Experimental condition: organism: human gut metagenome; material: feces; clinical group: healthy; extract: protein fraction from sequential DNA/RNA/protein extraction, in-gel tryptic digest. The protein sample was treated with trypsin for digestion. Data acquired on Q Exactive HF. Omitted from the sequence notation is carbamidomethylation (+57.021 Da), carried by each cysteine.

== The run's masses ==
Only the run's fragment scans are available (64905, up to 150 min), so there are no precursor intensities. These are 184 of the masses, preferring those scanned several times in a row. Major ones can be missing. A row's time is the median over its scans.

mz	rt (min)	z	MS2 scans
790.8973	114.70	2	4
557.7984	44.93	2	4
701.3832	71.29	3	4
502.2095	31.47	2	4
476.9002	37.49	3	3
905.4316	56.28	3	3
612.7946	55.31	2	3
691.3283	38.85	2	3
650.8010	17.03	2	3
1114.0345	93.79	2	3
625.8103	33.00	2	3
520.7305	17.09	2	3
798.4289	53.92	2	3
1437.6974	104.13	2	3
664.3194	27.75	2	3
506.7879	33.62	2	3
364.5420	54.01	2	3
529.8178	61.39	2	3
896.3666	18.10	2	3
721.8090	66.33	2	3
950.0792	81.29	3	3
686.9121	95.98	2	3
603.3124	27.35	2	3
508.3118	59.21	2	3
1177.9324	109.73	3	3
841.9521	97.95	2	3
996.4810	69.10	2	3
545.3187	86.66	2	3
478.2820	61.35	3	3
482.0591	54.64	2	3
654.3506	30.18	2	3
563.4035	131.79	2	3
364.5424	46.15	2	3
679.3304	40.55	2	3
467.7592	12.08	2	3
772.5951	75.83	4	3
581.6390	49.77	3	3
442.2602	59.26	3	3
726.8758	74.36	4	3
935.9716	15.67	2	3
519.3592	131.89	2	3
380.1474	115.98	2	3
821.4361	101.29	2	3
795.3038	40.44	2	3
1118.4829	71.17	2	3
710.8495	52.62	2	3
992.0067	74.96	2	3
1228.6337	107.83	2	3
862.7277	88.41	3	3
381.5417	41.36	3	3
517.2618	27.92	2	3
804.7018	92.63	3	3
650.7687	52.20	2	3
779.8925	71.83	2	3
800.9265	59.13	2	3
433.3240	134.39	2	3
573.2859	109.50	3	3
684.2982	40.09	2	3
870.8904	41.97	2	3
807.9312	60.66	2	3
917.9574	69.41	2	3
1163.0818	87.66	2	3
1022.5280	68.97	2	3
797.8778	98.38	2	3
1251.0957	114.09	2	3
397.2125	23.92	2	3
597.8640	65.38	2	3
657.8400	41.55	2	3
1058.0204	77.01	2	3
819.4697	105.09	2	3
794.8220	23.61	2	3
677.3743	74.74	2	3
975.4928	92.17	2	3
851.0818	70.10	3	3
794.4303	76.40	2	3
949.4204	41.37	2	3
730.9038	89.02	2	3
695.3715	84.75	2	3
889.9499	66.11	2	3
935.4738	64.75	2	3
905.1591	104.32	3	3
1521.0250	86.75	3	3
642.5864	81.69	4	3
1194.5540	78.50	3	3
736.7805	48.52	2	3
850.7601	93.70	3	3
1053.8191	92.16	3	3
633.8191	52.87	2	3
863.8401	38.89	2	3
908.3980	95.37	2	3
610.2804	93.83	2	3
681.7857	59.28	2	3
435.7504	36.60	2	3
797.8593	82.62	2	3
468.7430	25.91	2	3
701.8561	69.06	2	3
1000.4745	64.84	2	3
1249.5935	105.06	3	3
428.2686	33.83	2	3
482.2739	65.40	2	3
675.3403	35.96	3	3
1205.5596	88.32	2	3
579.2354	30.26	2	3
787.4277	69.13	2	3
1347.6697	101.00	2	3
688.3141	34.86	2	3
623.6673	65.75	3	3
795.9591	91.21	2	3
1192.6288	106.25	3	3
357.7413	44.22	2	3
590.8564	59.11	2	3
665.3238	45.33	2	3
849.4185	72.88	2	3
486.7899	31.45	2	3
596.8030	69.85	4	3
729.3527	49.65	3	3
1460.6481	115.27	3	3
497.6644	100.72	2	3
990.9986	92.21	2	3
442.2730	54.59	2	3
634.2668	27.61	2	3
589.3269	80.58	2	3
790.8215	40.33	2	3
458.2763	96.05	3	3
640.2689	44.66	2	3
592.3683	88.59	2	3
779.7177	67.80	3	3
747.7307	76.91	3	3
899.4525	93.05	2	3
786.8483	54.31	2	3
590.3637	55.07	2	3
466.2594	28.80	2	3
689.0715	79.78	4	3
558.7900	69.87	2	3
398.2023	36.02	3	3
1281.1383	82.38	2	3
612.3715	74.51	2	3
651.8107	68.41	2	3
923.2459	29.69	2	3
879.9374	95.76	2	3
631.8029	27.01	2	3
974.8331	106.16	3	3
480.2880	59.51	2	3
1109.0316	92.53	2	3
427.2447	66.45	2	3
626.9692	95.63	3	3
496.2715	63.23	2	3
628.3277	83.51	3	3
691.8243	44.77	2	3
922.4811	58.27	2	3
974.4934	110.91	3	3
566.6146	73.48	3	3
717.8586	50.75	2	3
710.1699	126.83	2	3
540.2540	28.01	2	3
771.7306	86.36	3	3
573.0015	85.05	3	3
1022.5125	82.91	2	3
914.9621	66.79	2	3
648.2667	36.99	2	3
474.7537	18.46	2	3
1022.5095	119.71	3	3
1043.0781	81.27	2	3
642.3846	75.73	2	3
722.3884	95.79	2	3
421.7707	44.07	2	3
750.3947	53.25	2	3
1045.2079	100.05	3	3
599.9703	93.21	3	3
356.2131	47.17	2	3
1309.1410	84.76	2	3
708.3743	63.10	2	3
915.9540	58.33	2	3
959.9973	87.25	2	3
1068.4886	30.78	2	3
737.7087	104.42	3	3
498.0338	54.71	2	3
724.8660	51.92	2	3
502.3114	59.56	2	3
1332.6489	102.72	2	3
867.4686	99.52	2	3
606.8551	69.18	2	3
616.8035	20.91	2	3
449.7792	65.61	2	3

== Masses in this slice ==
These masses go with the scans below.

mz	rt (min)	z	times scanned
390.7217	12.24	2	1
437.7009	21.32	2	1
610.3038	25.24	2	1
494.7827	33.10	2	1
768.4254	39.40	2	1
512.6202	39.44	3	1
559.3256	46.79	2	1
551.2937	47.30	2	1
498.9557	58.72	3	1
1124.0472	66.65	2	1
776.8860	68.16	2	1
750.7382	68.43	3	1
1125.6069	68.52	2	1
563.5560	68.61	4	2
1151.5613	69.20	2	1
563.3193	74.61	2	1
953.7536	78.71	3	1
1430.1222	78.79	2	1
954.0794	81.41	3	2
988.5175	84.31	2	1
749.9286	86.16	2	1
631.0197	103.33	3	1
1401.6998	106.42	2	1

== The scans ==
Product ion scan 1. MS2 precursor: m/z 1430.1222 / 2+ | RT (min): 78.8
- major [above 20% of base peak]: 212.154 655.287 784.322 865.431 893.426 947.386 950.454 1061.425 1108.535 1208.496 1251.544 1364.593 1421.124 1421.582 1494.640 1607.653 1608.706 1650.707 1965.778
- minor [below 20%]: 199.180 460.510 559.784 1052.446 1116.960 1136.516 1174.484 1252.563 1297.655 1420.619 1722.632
Rank 1: LLIGDDEHGWDDEGVFNYEGGCYAK
Certainty: high
Interpreted peaks: y6+ (655.287), y10+ (1208.496), y9+ (1061.425), y7+ (784.322), prec-NH3++ (1421.582), y12+ (1364.593), prec-H2O++ (1421.124), b9+ (950.454), b8+ (893.426), b11+ (1251.544), a10+ (1108.535), y8+ (947.386), a8+ (865.431), y18++ (1052.446), y19++ (1116.960), a2+ (199.180), b10+ (1136.516), y20++ (1174.484)

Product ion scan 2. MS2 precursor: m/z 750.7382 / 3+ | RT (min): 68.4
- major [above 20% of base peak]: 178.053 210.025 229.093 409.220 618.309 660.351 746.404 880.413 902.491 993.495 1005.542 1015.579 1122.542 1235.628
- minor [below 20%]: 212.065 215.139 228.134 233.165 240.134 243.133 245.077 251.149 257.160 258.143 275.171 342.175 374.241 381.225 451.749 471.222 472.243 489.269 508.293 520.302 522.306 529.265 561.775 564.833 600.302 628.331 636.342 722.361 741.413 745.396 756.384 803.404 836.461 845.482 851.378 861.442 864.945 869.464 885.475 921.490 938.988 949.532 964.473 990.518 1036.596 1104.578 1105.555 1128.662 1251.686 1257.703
Rank 1: GTLHLNDELEILGVKEDVQK
Certainty: very high
Interpreted peaks: b10+ (1122.542), y8+ (902.491), y9+ (1015.579), b8+ (880.413), b11+ (1235.628), y6+ (746.404), b9+ (993.495), y5+ (618.309), b4+ (409.220), y17+++ (660.351), b5+ (522.306), y2-NH3+ (258.143), y9++ (508.293), y4+ (489.269), y10+ (1128.662), y3+ (374.241), int(EL) (243.133), y13-H2O++ (741.413), a4+ (381.225), y4-NH3+ (472.243), y16++ (921.490), y7+ (845.482), b10++ (561.775), y8++ (451.749), int(LN) (228.134), int(LH) (251.149), y5-H2O+ (600.302), b17++ (938.988), y8-NH3+ (885.475), int(TL) (215.139), y11+ (1257.703), y2-H2O+ (257.160), y2+ (275.171), y10++ (564.833), y15++ (864.945), b6+ (636.342), int(DE) (245.077)

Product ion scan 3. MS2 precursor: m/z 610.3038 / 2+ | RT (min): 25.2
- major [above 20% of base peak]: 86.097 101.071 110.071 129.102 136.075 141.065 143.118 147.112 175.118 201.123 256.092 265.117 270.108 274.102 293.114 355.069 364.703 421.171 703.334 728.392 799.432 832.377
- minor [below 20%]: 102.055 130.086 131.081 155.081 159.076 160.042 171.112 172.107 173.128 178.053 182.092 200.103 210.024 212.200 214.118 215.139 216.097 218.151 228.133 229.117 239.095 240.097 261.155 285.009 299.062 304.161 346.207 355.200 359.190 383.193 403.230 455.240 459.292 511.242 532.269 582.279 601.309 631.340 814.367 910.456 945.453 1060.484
Rank 1: YEQAPGDIQAK
Certainty: very high
Interpreted peaks: immonium Y (136.075), y7+ (728.392), y1-H2O+ (129.102), immonium L/I (86.097), immonium Q (101.071), a2+ (265.117), y8+ (799.432), y1+ (147.112), y7++ (364.703), b2+ (293.114), b3+ (421.171), int(PGD) (270.108), y2-NH3+ (201.123), y4+ (459.292), int(QA) (200.103), y1-NH3+ (130.086), y9-NH3+ (910.456), immonium E (102.055), y3+ (346.207), int(QA-CO) (172.107), y2+ (218.151), y9-H2O++ (455.240), int(PGDI) (383.193), int(PG) (155.081), y6+ (631.340), int(DI) (229.117)
Another precursor seems to contribute: GTDLEGNEVER, charge 2, m/z 609.78; its peaks: b2+ (159.076), y1+ (175.118), b3+ (274.102), y2+ (304.161), y3+ (403.230), y4+ (532.269), y6+ (703.334), y7+ (832.377), y9+ (1060.484)

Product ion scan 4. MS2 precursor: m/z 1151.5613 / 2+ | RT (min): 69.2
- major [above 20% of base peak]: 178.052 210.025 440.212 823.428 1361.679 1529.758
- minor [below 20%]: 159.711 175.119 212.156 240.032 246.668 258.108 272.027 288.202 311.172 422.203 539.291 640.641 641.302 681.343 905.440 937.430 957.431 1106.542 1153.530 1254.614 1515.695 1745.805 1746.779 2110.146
Rank 1: EQVTVDTPAPGTPADSLYGDIR
Certainty: high
Interpreted peaks: y15+ (1529.758), y13+ (1361.679), y7+ (823.428), b4-H2O+ (440.212), y10+ (1106.542), y2+ (288.202), y1+ (175.119), b2+ (258.108), y13++ (681.343)

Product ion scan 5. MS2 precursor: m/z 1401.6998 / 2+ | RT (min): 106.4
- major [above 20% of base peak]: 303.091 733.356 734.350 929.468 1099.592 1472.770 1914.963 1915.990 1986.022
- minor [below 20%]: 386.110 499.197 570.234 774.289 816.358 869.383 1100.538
Rank 1: EGGCLADIAPTMLPYIGLPVPAEMTGK via the M+1 peak
Certainty: low
Interpreted peaks: y7+ (733.356), y9+ (929.468), y14+ (1472.770), y11+ (1099.592), y19+ (1986.022), b4-H2O+ (386.110), b6-H2O+ (570.234), b9-H2O+ (869.383), b5-H2O+ (499.197), b8+ (816.358)

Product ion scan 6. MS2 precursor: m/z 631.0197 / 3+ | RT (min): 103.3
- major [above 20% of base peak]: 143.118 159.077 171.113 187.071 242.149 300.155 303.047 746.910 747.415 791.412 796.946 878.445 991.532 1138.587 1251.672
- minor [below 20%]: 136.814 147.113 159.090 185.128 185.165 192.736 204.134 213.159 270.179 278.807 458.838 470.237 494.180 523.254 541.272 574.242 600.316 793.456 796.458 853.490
Rank 1: DALVGIALFLSHLAHEGK
Certainty: very high
Interpreted peaks: b3+ (300.155), b2+ (187.071), a2+ (159.077), y14++ 13C (747.415), y14++ (746.910), y10+ (1138.587), int(GIA) (242.149), int(GI) (171.113), y9+ (991.532), y8+ (878.445), y7+ (791.412), int(GI-CO) (143.118), y11+ (1251.672), y4+ (470.237), y1+ (147.113), y5+ (541.272), int(AL) (185.128), y15++ (796.458), y2+ (204.134), int(LV-CO) (185.165), int(LV) (213.159), int(LVG) (270.179), y5-H2O+ (523.254)

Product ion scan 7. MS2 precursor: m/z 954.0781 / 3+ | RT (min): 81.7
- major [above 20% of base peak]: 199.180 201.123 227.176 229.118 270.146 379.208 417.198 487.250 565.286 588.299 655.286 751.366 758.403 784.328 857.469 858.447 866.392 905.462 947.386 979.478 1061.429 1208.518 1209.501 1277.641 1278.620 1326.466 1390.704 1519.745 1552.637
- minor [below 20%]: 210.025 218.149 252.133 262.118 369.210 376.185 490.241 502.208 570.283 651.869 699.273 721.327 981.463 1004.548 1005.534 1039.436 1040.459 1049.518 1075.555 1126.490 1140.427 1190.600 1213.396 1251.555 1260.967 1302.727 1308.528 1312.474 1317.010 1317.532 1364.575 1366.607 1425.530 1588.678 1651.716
Rank 1: LLIGDDEHGWDDEGVFNYEGGCYAK via the M+1 peak
Certainty: high
Interpreted peaks: a2+ (199.180), y6+ (655.286), y8+ (947.386), y10+ (1208.518), b2+ (227.176), y7+ (784.328), y9+ (1061.429), y2-NH3+ (201.123), b14+ (1552.637), y23-NH3++ (1308.528), b12+ (1366.607), b15+ (1651.716), y2+ (218.149), y23++ (1317.010), b11+ (1251.555), y12+ (1364.575)

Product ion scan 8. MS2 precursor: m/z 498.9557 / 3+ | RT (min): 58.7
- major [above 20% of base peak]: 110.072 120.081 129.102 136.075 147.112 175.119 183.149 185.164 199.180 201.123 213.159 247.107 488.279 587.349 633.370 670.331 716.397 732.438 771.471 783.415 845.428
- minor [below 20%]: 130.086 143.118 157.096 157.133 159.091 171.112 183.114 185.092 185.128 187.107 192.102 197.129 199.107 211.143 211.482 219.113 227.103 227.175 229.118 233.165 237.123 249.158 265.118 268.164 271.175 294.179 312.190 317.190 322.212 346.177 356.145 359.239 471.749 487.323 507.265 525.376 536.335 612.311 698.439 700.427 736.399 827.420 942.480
Rank 1: KIPLTPEEVEALR
Certainty: very high
Interpreted peaks: y1+ (175.119), y4+ (488.279), y6+ (716.397), y5+ (587.349), y7+ (845.428), y3+ (359.239), y8+ (942.480), y2-NH3+ (271.175), b3-NH3+ (322.212), y5++ (294.179), y8++ (471.749), y7-H2O+ (827.420), b5-NH3+ (536.335)

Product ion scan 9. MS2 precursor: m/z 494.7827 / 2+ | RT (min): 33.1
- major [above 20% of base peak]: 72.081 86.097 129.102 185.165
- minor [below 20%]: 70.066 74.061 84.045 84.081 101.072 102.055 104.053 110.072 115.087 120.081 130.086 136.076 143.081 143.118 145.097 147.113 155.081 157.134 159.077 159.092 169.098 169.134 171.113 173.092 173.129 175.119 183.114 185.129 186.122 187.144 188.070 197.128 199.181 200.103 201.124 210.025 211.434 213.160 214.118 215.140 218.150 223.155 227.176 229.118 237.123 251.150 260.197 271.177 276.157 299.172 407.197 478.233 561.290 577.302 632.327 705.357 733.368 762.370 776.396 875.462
Rank 1: LVAGAVAMEK
Certainty: high
Interpreted peaks: immonium L/I (86.097), immonium V (72.081), a2+ (185.165), y1-H2O+ (129.102), y8+ (776.396), y1+ (147.113), immonium K-NH3 (84.081), b2+ (213.160), y1-NH3+ (130.086), immonium E-H2O (84.045), immonium E (102.055), int(VAGA) (299.172), y4+ (478.233), y7+ (705.357), int(VA) (171.113), int(VA-CO) (143.118), y5+ (577.302), y3+ (407.197), int(AGA) (200.103), y2+ (276.157), y9+ (875.462), immonium M (104.053)

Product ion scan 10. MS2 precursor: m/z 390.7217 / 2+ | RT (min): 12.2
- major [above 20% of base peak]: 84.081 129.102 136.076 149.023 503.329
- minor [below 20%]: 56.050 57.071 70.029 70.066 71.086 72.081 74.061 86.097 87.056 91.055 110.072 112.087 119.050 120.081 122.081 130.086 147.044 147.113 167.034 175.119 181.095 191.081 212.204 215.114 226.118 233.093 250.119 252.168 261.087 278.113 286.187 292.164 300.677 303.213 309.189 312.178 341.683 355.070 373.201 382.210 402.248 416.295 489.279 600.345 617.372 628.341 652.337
Rank 1: KYSAVGR
Certainty: moderate
Interpreted peaks: immonium Y (136.076), immonium K-NH3 (84.081), y1+ (175.119), y5+ (489.279), prec-NH3++ (382.210), immonium V (72.081), y6+ (652.337), b2+ (292.164), immonium R-NH3 (112.087), y4+ (402.248), y2-NH3+ (215.114)

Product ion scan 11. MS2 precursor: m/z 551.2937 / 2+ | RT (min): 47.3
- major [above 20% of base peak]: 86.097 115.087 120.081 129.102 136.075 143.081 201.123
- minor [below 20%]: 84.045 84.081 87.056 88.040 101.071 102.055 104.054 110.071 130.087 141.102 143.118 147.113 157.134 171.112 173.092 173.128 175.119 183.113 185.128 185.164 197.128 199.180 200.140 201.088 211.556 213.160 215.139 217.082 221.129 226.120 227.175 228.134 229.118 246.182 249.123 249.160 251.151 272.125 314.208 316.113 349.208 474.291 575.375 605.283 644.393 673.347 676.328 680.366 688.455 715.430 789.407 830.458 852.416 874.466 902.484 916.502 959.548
Rank 1: AAEDAGLDLVK
Certainty: very high
Interpreted peaks: immonium L/I (86.097), a2+ (115.087), y1-H2O+ (129.102), b2+ (143.081), y1+ (147.113), immonium K-NH3 (84.081), immonium E (102.055), y1-NH3+ (130.087), immonium E-H2O (84.045), y8+ (830.458), y7+ (715.430), b3+ (272.125), y6+ (644.393), y4+ (474.291), y2+ (246.182), immonium D (88.040), int(AED) (316.113)

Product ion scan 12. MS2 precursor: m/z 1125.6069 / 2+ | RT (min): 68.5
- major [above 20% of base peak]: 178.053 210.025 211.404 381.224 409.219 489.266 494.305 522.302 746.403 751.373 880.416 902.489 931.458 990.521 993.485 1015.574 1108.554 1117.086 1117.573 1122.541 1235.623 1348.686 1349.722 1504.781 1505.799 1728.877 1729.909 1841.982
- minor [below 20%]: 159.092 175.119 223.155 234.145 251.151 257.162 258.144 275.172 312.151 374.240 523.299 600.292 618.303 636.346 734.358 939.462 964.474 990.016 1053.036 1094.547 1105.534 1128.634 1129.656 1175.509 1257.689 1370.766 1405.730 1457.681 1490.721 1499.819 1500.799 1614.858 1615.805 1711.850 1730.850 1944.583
Same neutral mass as scan 2, at another charge and at about the same time. The peaks in common include scan 2's y2+, y3+, y4+, y5+, y6+, y8+, y9+ and y11+.
Rank 1: GTLHLNDELEILGVKEDVQK
Certainty: very high
Interpreted peaks: b4+ (409.219), b5+ (522.302), y6+ (746.403), b10+ (1122.541), y15+ (1728.877), y8+ (902.489), b11+ (1235.623), y9+ (1015.574), a4+ (381.224), b7+ (751.373), prec-NH3++ (1117.086), b12+ (1348.686), a5+ (494.305), y17++ 13C (990.521), y4+ (489.266), b9+ (993.485), b8+ (880.416), y16+ (1841.982), b14+ (1504.781), y12+ (1370.766), y5+ (618.303), y2-NH3+ (258.144), y3+ (374.240), y17++ (990.016), y2+ (275.172), y14+ (1614.858), y11+ (1257.689), y5-H2O+ (600.292), b13+ (1405.730), b6+ (636.346), int(LH-CO) (223.155), y13+ (1499.819), y15-NH3+ (1711.850), int(LH) (251.151), a10+ (1094.547), b7-NH3+ (734.358), y2-H2O+ (257.162)

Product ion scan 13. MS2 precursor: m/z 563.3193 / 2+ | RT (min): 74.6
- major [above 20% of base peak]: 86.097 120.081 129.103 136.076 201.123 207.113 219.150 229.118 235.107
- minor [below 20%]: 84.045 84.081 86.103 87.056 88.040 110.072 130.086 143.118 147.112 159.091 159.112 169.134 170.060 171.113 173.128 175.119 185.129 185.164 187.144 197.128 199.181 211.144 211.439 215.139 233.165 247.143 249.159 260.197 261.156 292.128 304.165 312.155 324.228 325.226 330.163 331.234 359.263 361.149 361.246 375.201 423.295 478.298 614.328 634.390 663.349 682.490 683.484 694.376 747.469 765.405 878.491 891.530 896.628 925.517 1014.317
Rank 1: SFGSIGVFAIK
Certainty: very high
Interpreted peaks: a2+ (207.113), immonium L/I (86.097), immonium F (120.081), b2+ (235.107), int(SI) (201.123), y1-H2O+ (129.103), int(VF-CO) (219.150), y1+ (147.112), y9+ (891.530), y6+ (634.390), int(IG-CO) (143.118), int(VF) (247.143), immonium K-NH3 (84.081), y4+ (478.298), int(IG) (171.113), y2+ (260.197), int(SI-CO) (173.128), b3+ (292.128), y7+ (747.469), int(GVFA) (375.201), y1-NH3+ (130.086), int(AI) (185.129), b4-H2O+ (361.149), int(GVF) (304.165), y3+ (331.234)

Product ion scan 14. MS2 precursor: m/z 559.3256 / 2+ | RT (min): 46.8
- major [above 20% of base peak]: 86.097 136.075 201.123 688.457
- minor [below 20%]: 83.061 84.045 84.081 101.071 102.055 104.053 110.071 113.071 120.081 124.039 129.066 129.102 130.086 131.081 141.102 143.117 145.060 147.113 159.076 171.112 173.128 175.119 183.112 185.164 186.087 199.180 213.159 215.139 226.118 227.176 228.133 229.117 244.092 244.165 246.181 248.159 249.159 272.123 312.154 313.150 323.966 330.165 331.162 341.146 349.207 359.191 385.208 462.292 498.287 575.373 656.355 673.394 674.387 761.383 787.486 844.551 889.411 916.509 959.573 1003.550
Rank 1: ASN(deam)GVIIITTK
Certainty: high
Close rivals: ASN(deam)GVILITTK (very low)
Interpreted peaks, assuming the first: immonium L/I (86.097), y6+ (688.457), a2+ (131.081), y1-H2O+ (129.102), y3+ (349.207), b2+ (159.076), y1+ (147.113), y5+ (575.373), y4+ (462.292), immonium K-NH3 (84.081), y9+ (959.573), int(N(deam)GV) (272.123), y1-NH3+ (130.086), y2+ (248.159), y8+ (844.551), int(N(deam)GVI) (385.208), b7+ (656.355)

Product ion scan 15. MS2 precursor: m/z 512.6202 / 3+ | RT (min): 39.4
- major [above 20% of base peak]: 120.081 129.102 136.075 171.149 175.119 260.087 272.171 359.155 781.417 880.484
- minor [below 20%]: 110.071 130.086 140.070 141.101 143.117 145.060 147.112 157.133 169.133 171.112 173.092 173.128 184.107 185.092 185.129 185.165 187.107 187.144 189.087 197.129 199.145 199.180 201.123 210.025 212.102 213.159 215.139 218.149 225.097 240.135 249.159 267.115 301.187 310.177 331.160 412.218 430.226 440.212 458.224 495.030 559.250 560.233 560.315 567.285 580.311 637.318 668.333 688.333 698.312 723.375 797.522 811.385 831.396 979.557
Rank 1: VVSGDVVVITHEGPK
Certainty: very high
Interpreted peaks: y1-H2O+ (129.102), a2+ (171.149), y8+ (880.484), int(SGD) (260.087), int(VSGD) (359.155), y7+ (781.417), y9+ (979.557), immonium H (110.071), b2+ (199.145), y6+ (668.333), b5+ (458.224), y1+ (147.112), y4+ (430.226), y1-NH3+ (130.086), y3+ (301.187), b5-H2O+ (440.212), y5+ (567.285), y4-H2O+ (412.218)

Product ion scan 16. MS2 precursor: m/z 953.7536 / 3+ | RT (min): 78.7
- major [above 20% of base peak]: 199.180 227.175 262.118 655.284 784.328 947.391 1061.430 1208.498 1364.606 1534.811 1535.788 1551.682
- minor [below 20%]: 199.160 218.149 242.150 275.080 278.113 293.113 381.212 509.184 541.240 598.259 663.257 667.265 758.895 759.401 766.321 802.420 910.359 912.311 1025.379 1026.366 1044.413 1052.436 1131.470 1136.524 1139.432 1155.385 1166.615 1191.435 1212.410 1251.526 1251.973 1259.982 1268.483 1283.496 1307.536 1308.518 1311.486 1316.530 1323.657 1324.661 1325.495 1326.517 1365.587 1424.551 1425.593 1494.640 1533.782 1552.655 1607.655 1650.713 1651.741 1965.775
Same neutral mass as scan 1, at another charge and at about the same time. Recurring here: that scan's b10+, y6+, y7+, y8+, y9+, y10+, y12+ and y18++.
Rank 1: LLIGDDEHGWDDEGVFNYEGGCYAK
Certainty: high
Interpreted peaks: a2+ (199.180), y10+ (1208.498), b2+ (227.175), y6+ (655.284), y7+ (784.328), y8+ (947.391), y9+ (1061.430), y12+ (1364.606), int(FN) (262.118), y23-NH3++ (1308.518), y5+ (598.259), y2+ (218.149), y3+ (381.212), y4+ (541.240), b10+ (1136.524), b15+ (1651.741), int(YE) (293.113), b14+ (1552.655), y22-NH3++ (1251.973), y18++ (1052.436), y7-H2O+ (766.321), int(GGC) (275.080), int(NY) (278.113), y9-NH3+ (1044.413), b20++ (1131.470)

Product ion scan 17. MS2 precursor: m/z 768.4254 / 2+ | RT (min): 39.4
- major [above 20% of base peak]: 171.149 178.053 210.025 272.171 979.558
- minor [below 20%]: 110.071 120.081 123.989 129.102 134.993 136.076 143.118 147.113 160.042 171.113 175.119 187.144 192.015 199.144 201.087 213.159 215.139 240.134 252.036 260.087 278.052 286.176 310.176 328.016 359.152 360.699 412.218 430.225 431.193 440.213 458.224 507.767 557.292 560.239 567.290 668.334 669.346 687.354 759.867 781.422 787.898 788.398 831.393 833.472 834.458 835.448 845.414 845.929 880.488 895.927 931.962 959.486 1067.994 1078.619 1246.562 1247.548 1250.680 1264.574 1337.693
Same neutral mass as scan 15, in a different charge state and at about the same time. Shared peaks include scan 15's b5+, y1+, y4+, y5+, y6+, y7+, y8+ and y9+.
Rank 1: VVSGDVVVITHEGPK
Certainty: very high
Interpreted peaks: a2+ (171.149), y9+ (979.558), y8+ (880.488), b2+ (199.144), y1-H2O+ (129.102), y13+ (1337.693), y7+ (781.422), b5+ (458.224), y13++ (669.346), y6+ (668.334), b6+ (557.292), y1+ (147.113), y4+ (430.225), immonium H (110.071), int(SGD) (260.087), y5+ (567.290), y10+ (1078.619), b3+ (286.176), y4-H2O+ (412.218), y12+ (1250.680), b5-H2O+ (440.213)

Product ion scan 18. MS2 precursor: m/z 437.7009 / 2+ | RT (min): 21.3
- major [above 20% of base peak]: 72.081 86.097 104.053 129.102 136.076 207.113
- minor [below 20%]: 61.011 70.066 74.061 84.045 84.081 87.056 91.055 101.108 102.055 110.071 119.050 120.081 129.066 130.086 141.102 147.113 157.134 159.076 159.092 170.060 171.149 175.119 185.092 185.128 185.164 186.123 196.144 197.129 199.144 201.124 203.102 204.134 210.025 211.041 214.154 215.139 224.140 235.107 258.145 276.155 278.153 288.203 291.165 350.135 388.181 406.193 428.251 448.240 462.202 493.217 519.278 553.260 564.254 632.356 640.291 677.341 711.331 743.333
Rank 1: YASFDSGK
Certainty: very high
Interpreted peaks: immonium Y (136.076), a2+ (207.113), y1-H2O+ (129.102), immonium K-NH3 (84.081), y1+ (147.113), y3+ (291.165), b2+ (235.107), y6+ (640.291), y4+ (406.193), y2+ (204.134), y1-NH3+ (130.086), y7+ (711.331), immonium F (120.081), y5+ (553.260), int(SFD) (350.135), y2-H2O+ (186.123), immonium K (101.108), y4-H2O+ (388.181)

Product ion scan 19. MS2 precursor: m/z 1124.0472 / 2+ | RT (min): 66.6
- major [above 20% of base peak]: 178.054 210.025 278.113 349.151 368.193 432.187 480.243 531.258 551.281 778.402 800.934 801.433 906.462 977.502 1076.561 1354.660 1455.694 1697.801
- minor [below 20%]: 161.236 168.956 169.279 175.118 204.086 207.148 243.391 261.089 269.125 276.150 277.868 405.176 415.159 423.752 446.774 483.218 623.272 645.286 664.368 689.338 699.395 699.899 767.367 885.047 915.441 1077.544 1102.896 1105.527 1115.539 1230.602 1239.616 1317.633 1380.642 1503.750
Rank 1: YDATVGGKTDYVAGANIAGFEK
Certainty: very high
Interpreted peaks: y9+ (906.462), y10+ (977.502), y4+ (480.243), y11+ (1076.561), y13+ (1354.660), y14+ (1455.694), y7+ (778.402), y5+ (551.281), prec-NH3++ (1115.539), int(AGFE) (405.176), b2-H2O+ (261.089), y6+ (664.368), y12+ (1239.616), b14-H2O+ (1380.642), y2+ (276.150)

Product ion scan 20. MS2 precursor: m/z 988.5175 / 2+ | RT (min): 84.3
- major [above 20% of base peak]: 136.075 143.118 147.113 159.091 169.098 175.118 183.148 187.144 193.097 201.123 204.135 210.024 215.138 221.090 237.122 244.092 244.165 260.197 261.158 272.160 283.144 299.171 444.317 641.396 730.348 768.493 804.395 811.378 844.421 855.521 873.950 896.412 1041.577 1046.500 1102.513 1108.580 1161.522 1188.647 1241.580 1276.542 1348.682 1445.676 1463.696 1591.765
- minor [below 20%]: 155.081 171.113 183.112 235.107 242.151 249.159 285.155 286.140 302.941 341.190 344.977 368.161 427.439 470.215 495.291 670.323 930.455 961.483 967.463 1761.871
Rank 1: TIGIQDCFGESGPAVALLK
Certainty: high
Interpreted peaks: b3+ (272.160), a2+ (187.144), y9+ (855.521), y11+ (1041.577), y14+ (1463.696), y4+ (444.317), y8+ (768.493), b2+ (215.138), y12+ (1188.647), int(QD) (244.092), y2+ (260.197), y1+ (147.113), y16-NH3++ (844.421), int(IG-CO) (143.118), y13+ (1348.682), y14-H2O+ (1445.676), a3+ (244.165), y15+ (1591.765), int(GIQ) (299.171), int(PA) (169.098), y17+ (1761.871), int(IG) (171.113), b5-H2O+ (495.291), int(GP) (155.081)

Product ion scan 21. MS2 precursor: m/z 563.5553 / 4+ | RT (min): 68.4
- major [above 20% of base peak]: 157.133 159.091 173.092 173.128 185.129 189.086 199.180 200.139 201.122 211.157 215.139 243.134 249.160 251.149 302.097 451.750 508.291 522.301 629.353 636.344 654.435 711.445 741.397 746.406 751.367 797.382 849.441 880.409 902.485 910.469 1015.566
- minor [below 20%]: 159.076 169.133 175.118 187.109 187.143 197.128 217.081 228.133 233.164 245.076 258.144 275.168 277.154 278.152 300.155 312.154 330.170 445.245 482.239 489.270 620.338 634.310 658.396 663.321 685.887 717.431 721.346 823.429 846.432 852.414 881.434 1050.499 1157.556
Rank 1: GTLHLNDELEILGVKEDVQK via the M+1 peak
Certainty: very high
Interpreted peaks: y11++ (629.353), b8+ (880.409), y8+ (902.485), b7+ (751.367), y9+ (1015.566), b6+ (636.344), y6+ (746.406), b5+ (522.301), y9++ (508.291), y8++ (451.750), y2-NH3+ (258.144), y12++ (685.887), a8+ (852.414), y4+ (489.270), y2+ (275.168), b2+ (159.076)

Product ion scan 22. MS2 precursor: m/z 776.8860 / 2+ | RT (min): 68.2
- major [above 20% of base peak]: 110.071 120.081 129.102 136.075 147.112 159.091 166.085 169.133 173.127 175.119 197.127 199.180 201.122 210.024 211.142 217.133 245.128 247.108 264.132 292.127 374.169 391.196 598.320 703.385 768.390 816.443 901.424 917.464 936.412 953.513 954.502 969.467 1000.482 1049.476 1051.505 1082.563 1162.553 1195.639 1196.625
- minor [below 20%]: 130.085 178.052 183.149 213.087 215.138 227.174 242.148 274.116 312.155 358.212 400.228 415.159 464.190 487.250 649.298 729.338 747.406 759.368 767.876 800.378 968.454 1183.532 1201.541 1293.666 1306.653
Rank 1: QYVLLGDAAAMTDGK
Certainty: moderate
Interpreted peaks: immonium Y (136.075), y1-H2O+ (129.102), y10+ (936.412), b3+ (391.196), b3-NH3+ (374.169), b2+ (292.127), y1+ (147.112), y11+ (1049.476), a2+ (264.132), y1-NH3+ (130.085), prec-H2O++ (767.876), b2-H2O+ (274.116), b4-NH3+ (487.250)

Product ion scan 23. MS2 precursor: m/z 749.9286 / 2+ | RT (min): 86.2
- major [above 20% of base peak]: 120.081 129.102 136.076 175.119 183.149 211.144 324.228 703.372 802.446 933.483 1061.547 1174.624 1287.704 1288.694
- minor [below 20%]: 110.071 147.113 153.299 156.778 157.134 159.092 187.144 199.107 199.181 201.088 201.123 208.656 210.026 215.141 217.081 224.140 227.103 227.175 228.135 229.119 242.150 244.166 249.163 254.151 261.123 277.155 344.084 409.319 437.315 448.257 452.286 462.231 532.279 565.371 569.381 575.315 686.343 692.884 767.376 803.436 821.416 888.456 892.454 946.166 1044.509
Rank 1: LPIIQMEAWGIVK via the M+1 peak
Certainty: low
Close rivals: LPIIMQEAWGIVK via the M+1 peak (very low)
Interpreted peaks, assuming the first: b2+ (211.144), a2+ (183.149), y9+ (1061.547), b3+ (324.228), y10+ (1174.624), y8+ (933.483), y7+ (802.446), y1-H2O+ (129.102), y11+ (1287.704), int(IQ) (242.150), b4+ (437.315), int(PIIQ) (452.286), y12++ (692.884), immonium W (159.092), y9-NH3+ (1044.509), y1+ (147.113), a4+ (409.319), b5+ (565.371), int(II-CO) (199.181), int(II) (227.175), int(EA) (201.088)

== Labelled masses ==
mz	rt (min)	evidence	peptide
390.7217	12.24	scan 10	KYSAVGR (uncertain)
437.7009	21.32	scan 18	YASFDSGK
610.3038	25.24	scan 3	YEQAPGDIQAK
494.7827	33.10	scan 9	LVAGAVAMEK
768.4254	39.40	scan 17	VVSGDVVVITHEGPK
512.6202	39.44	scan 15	VVSGDVVVITHEGPK
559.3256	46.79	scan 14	ASN(deam)GVIIITTK
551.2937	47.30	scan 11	AAEDAGLDLVK
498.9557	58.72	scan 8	KIPLTPEEVEALR
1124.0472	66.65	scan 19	YDATVGGKTDYVAGANIAGFEK
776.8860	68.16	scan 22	QYVLLGDAAAMTDGK (uncertain)
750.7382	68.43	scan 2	GTLHLNDELEILGVKEDVQK
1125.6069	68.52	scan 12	GTLHLNDELEILGVKEDVQK
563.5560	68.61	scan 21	GTLHLNDELEILGVKEDVQK via the M+1 peak
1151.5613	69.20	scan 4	EQVTVDTPAPGTPADSLYGDIR
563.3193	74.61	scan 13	SFGSIGVFAIK
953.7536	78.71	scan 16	LLIGDDEHGWDDEGVFNYEGGCYAK
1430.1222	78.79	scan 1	LLIGDDEHGWDDEGVFNYEGGCYAK
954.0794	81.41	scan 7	LLIGDDEHGWDDEGVFNYEGGCYAK via the M+1 peak
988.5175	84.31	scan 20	TIGIQDCFGESGPAVALLK
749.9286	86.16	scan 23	LPIIQMEAWGIVK via the M+1 peak (only a guess)
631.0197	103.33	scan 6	DALVGIALFLSHLAHEGK
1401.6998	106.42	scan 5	EGGCLADIAPTMLPYIGLPVPAEMTGK via the M+1 peak (uncertain)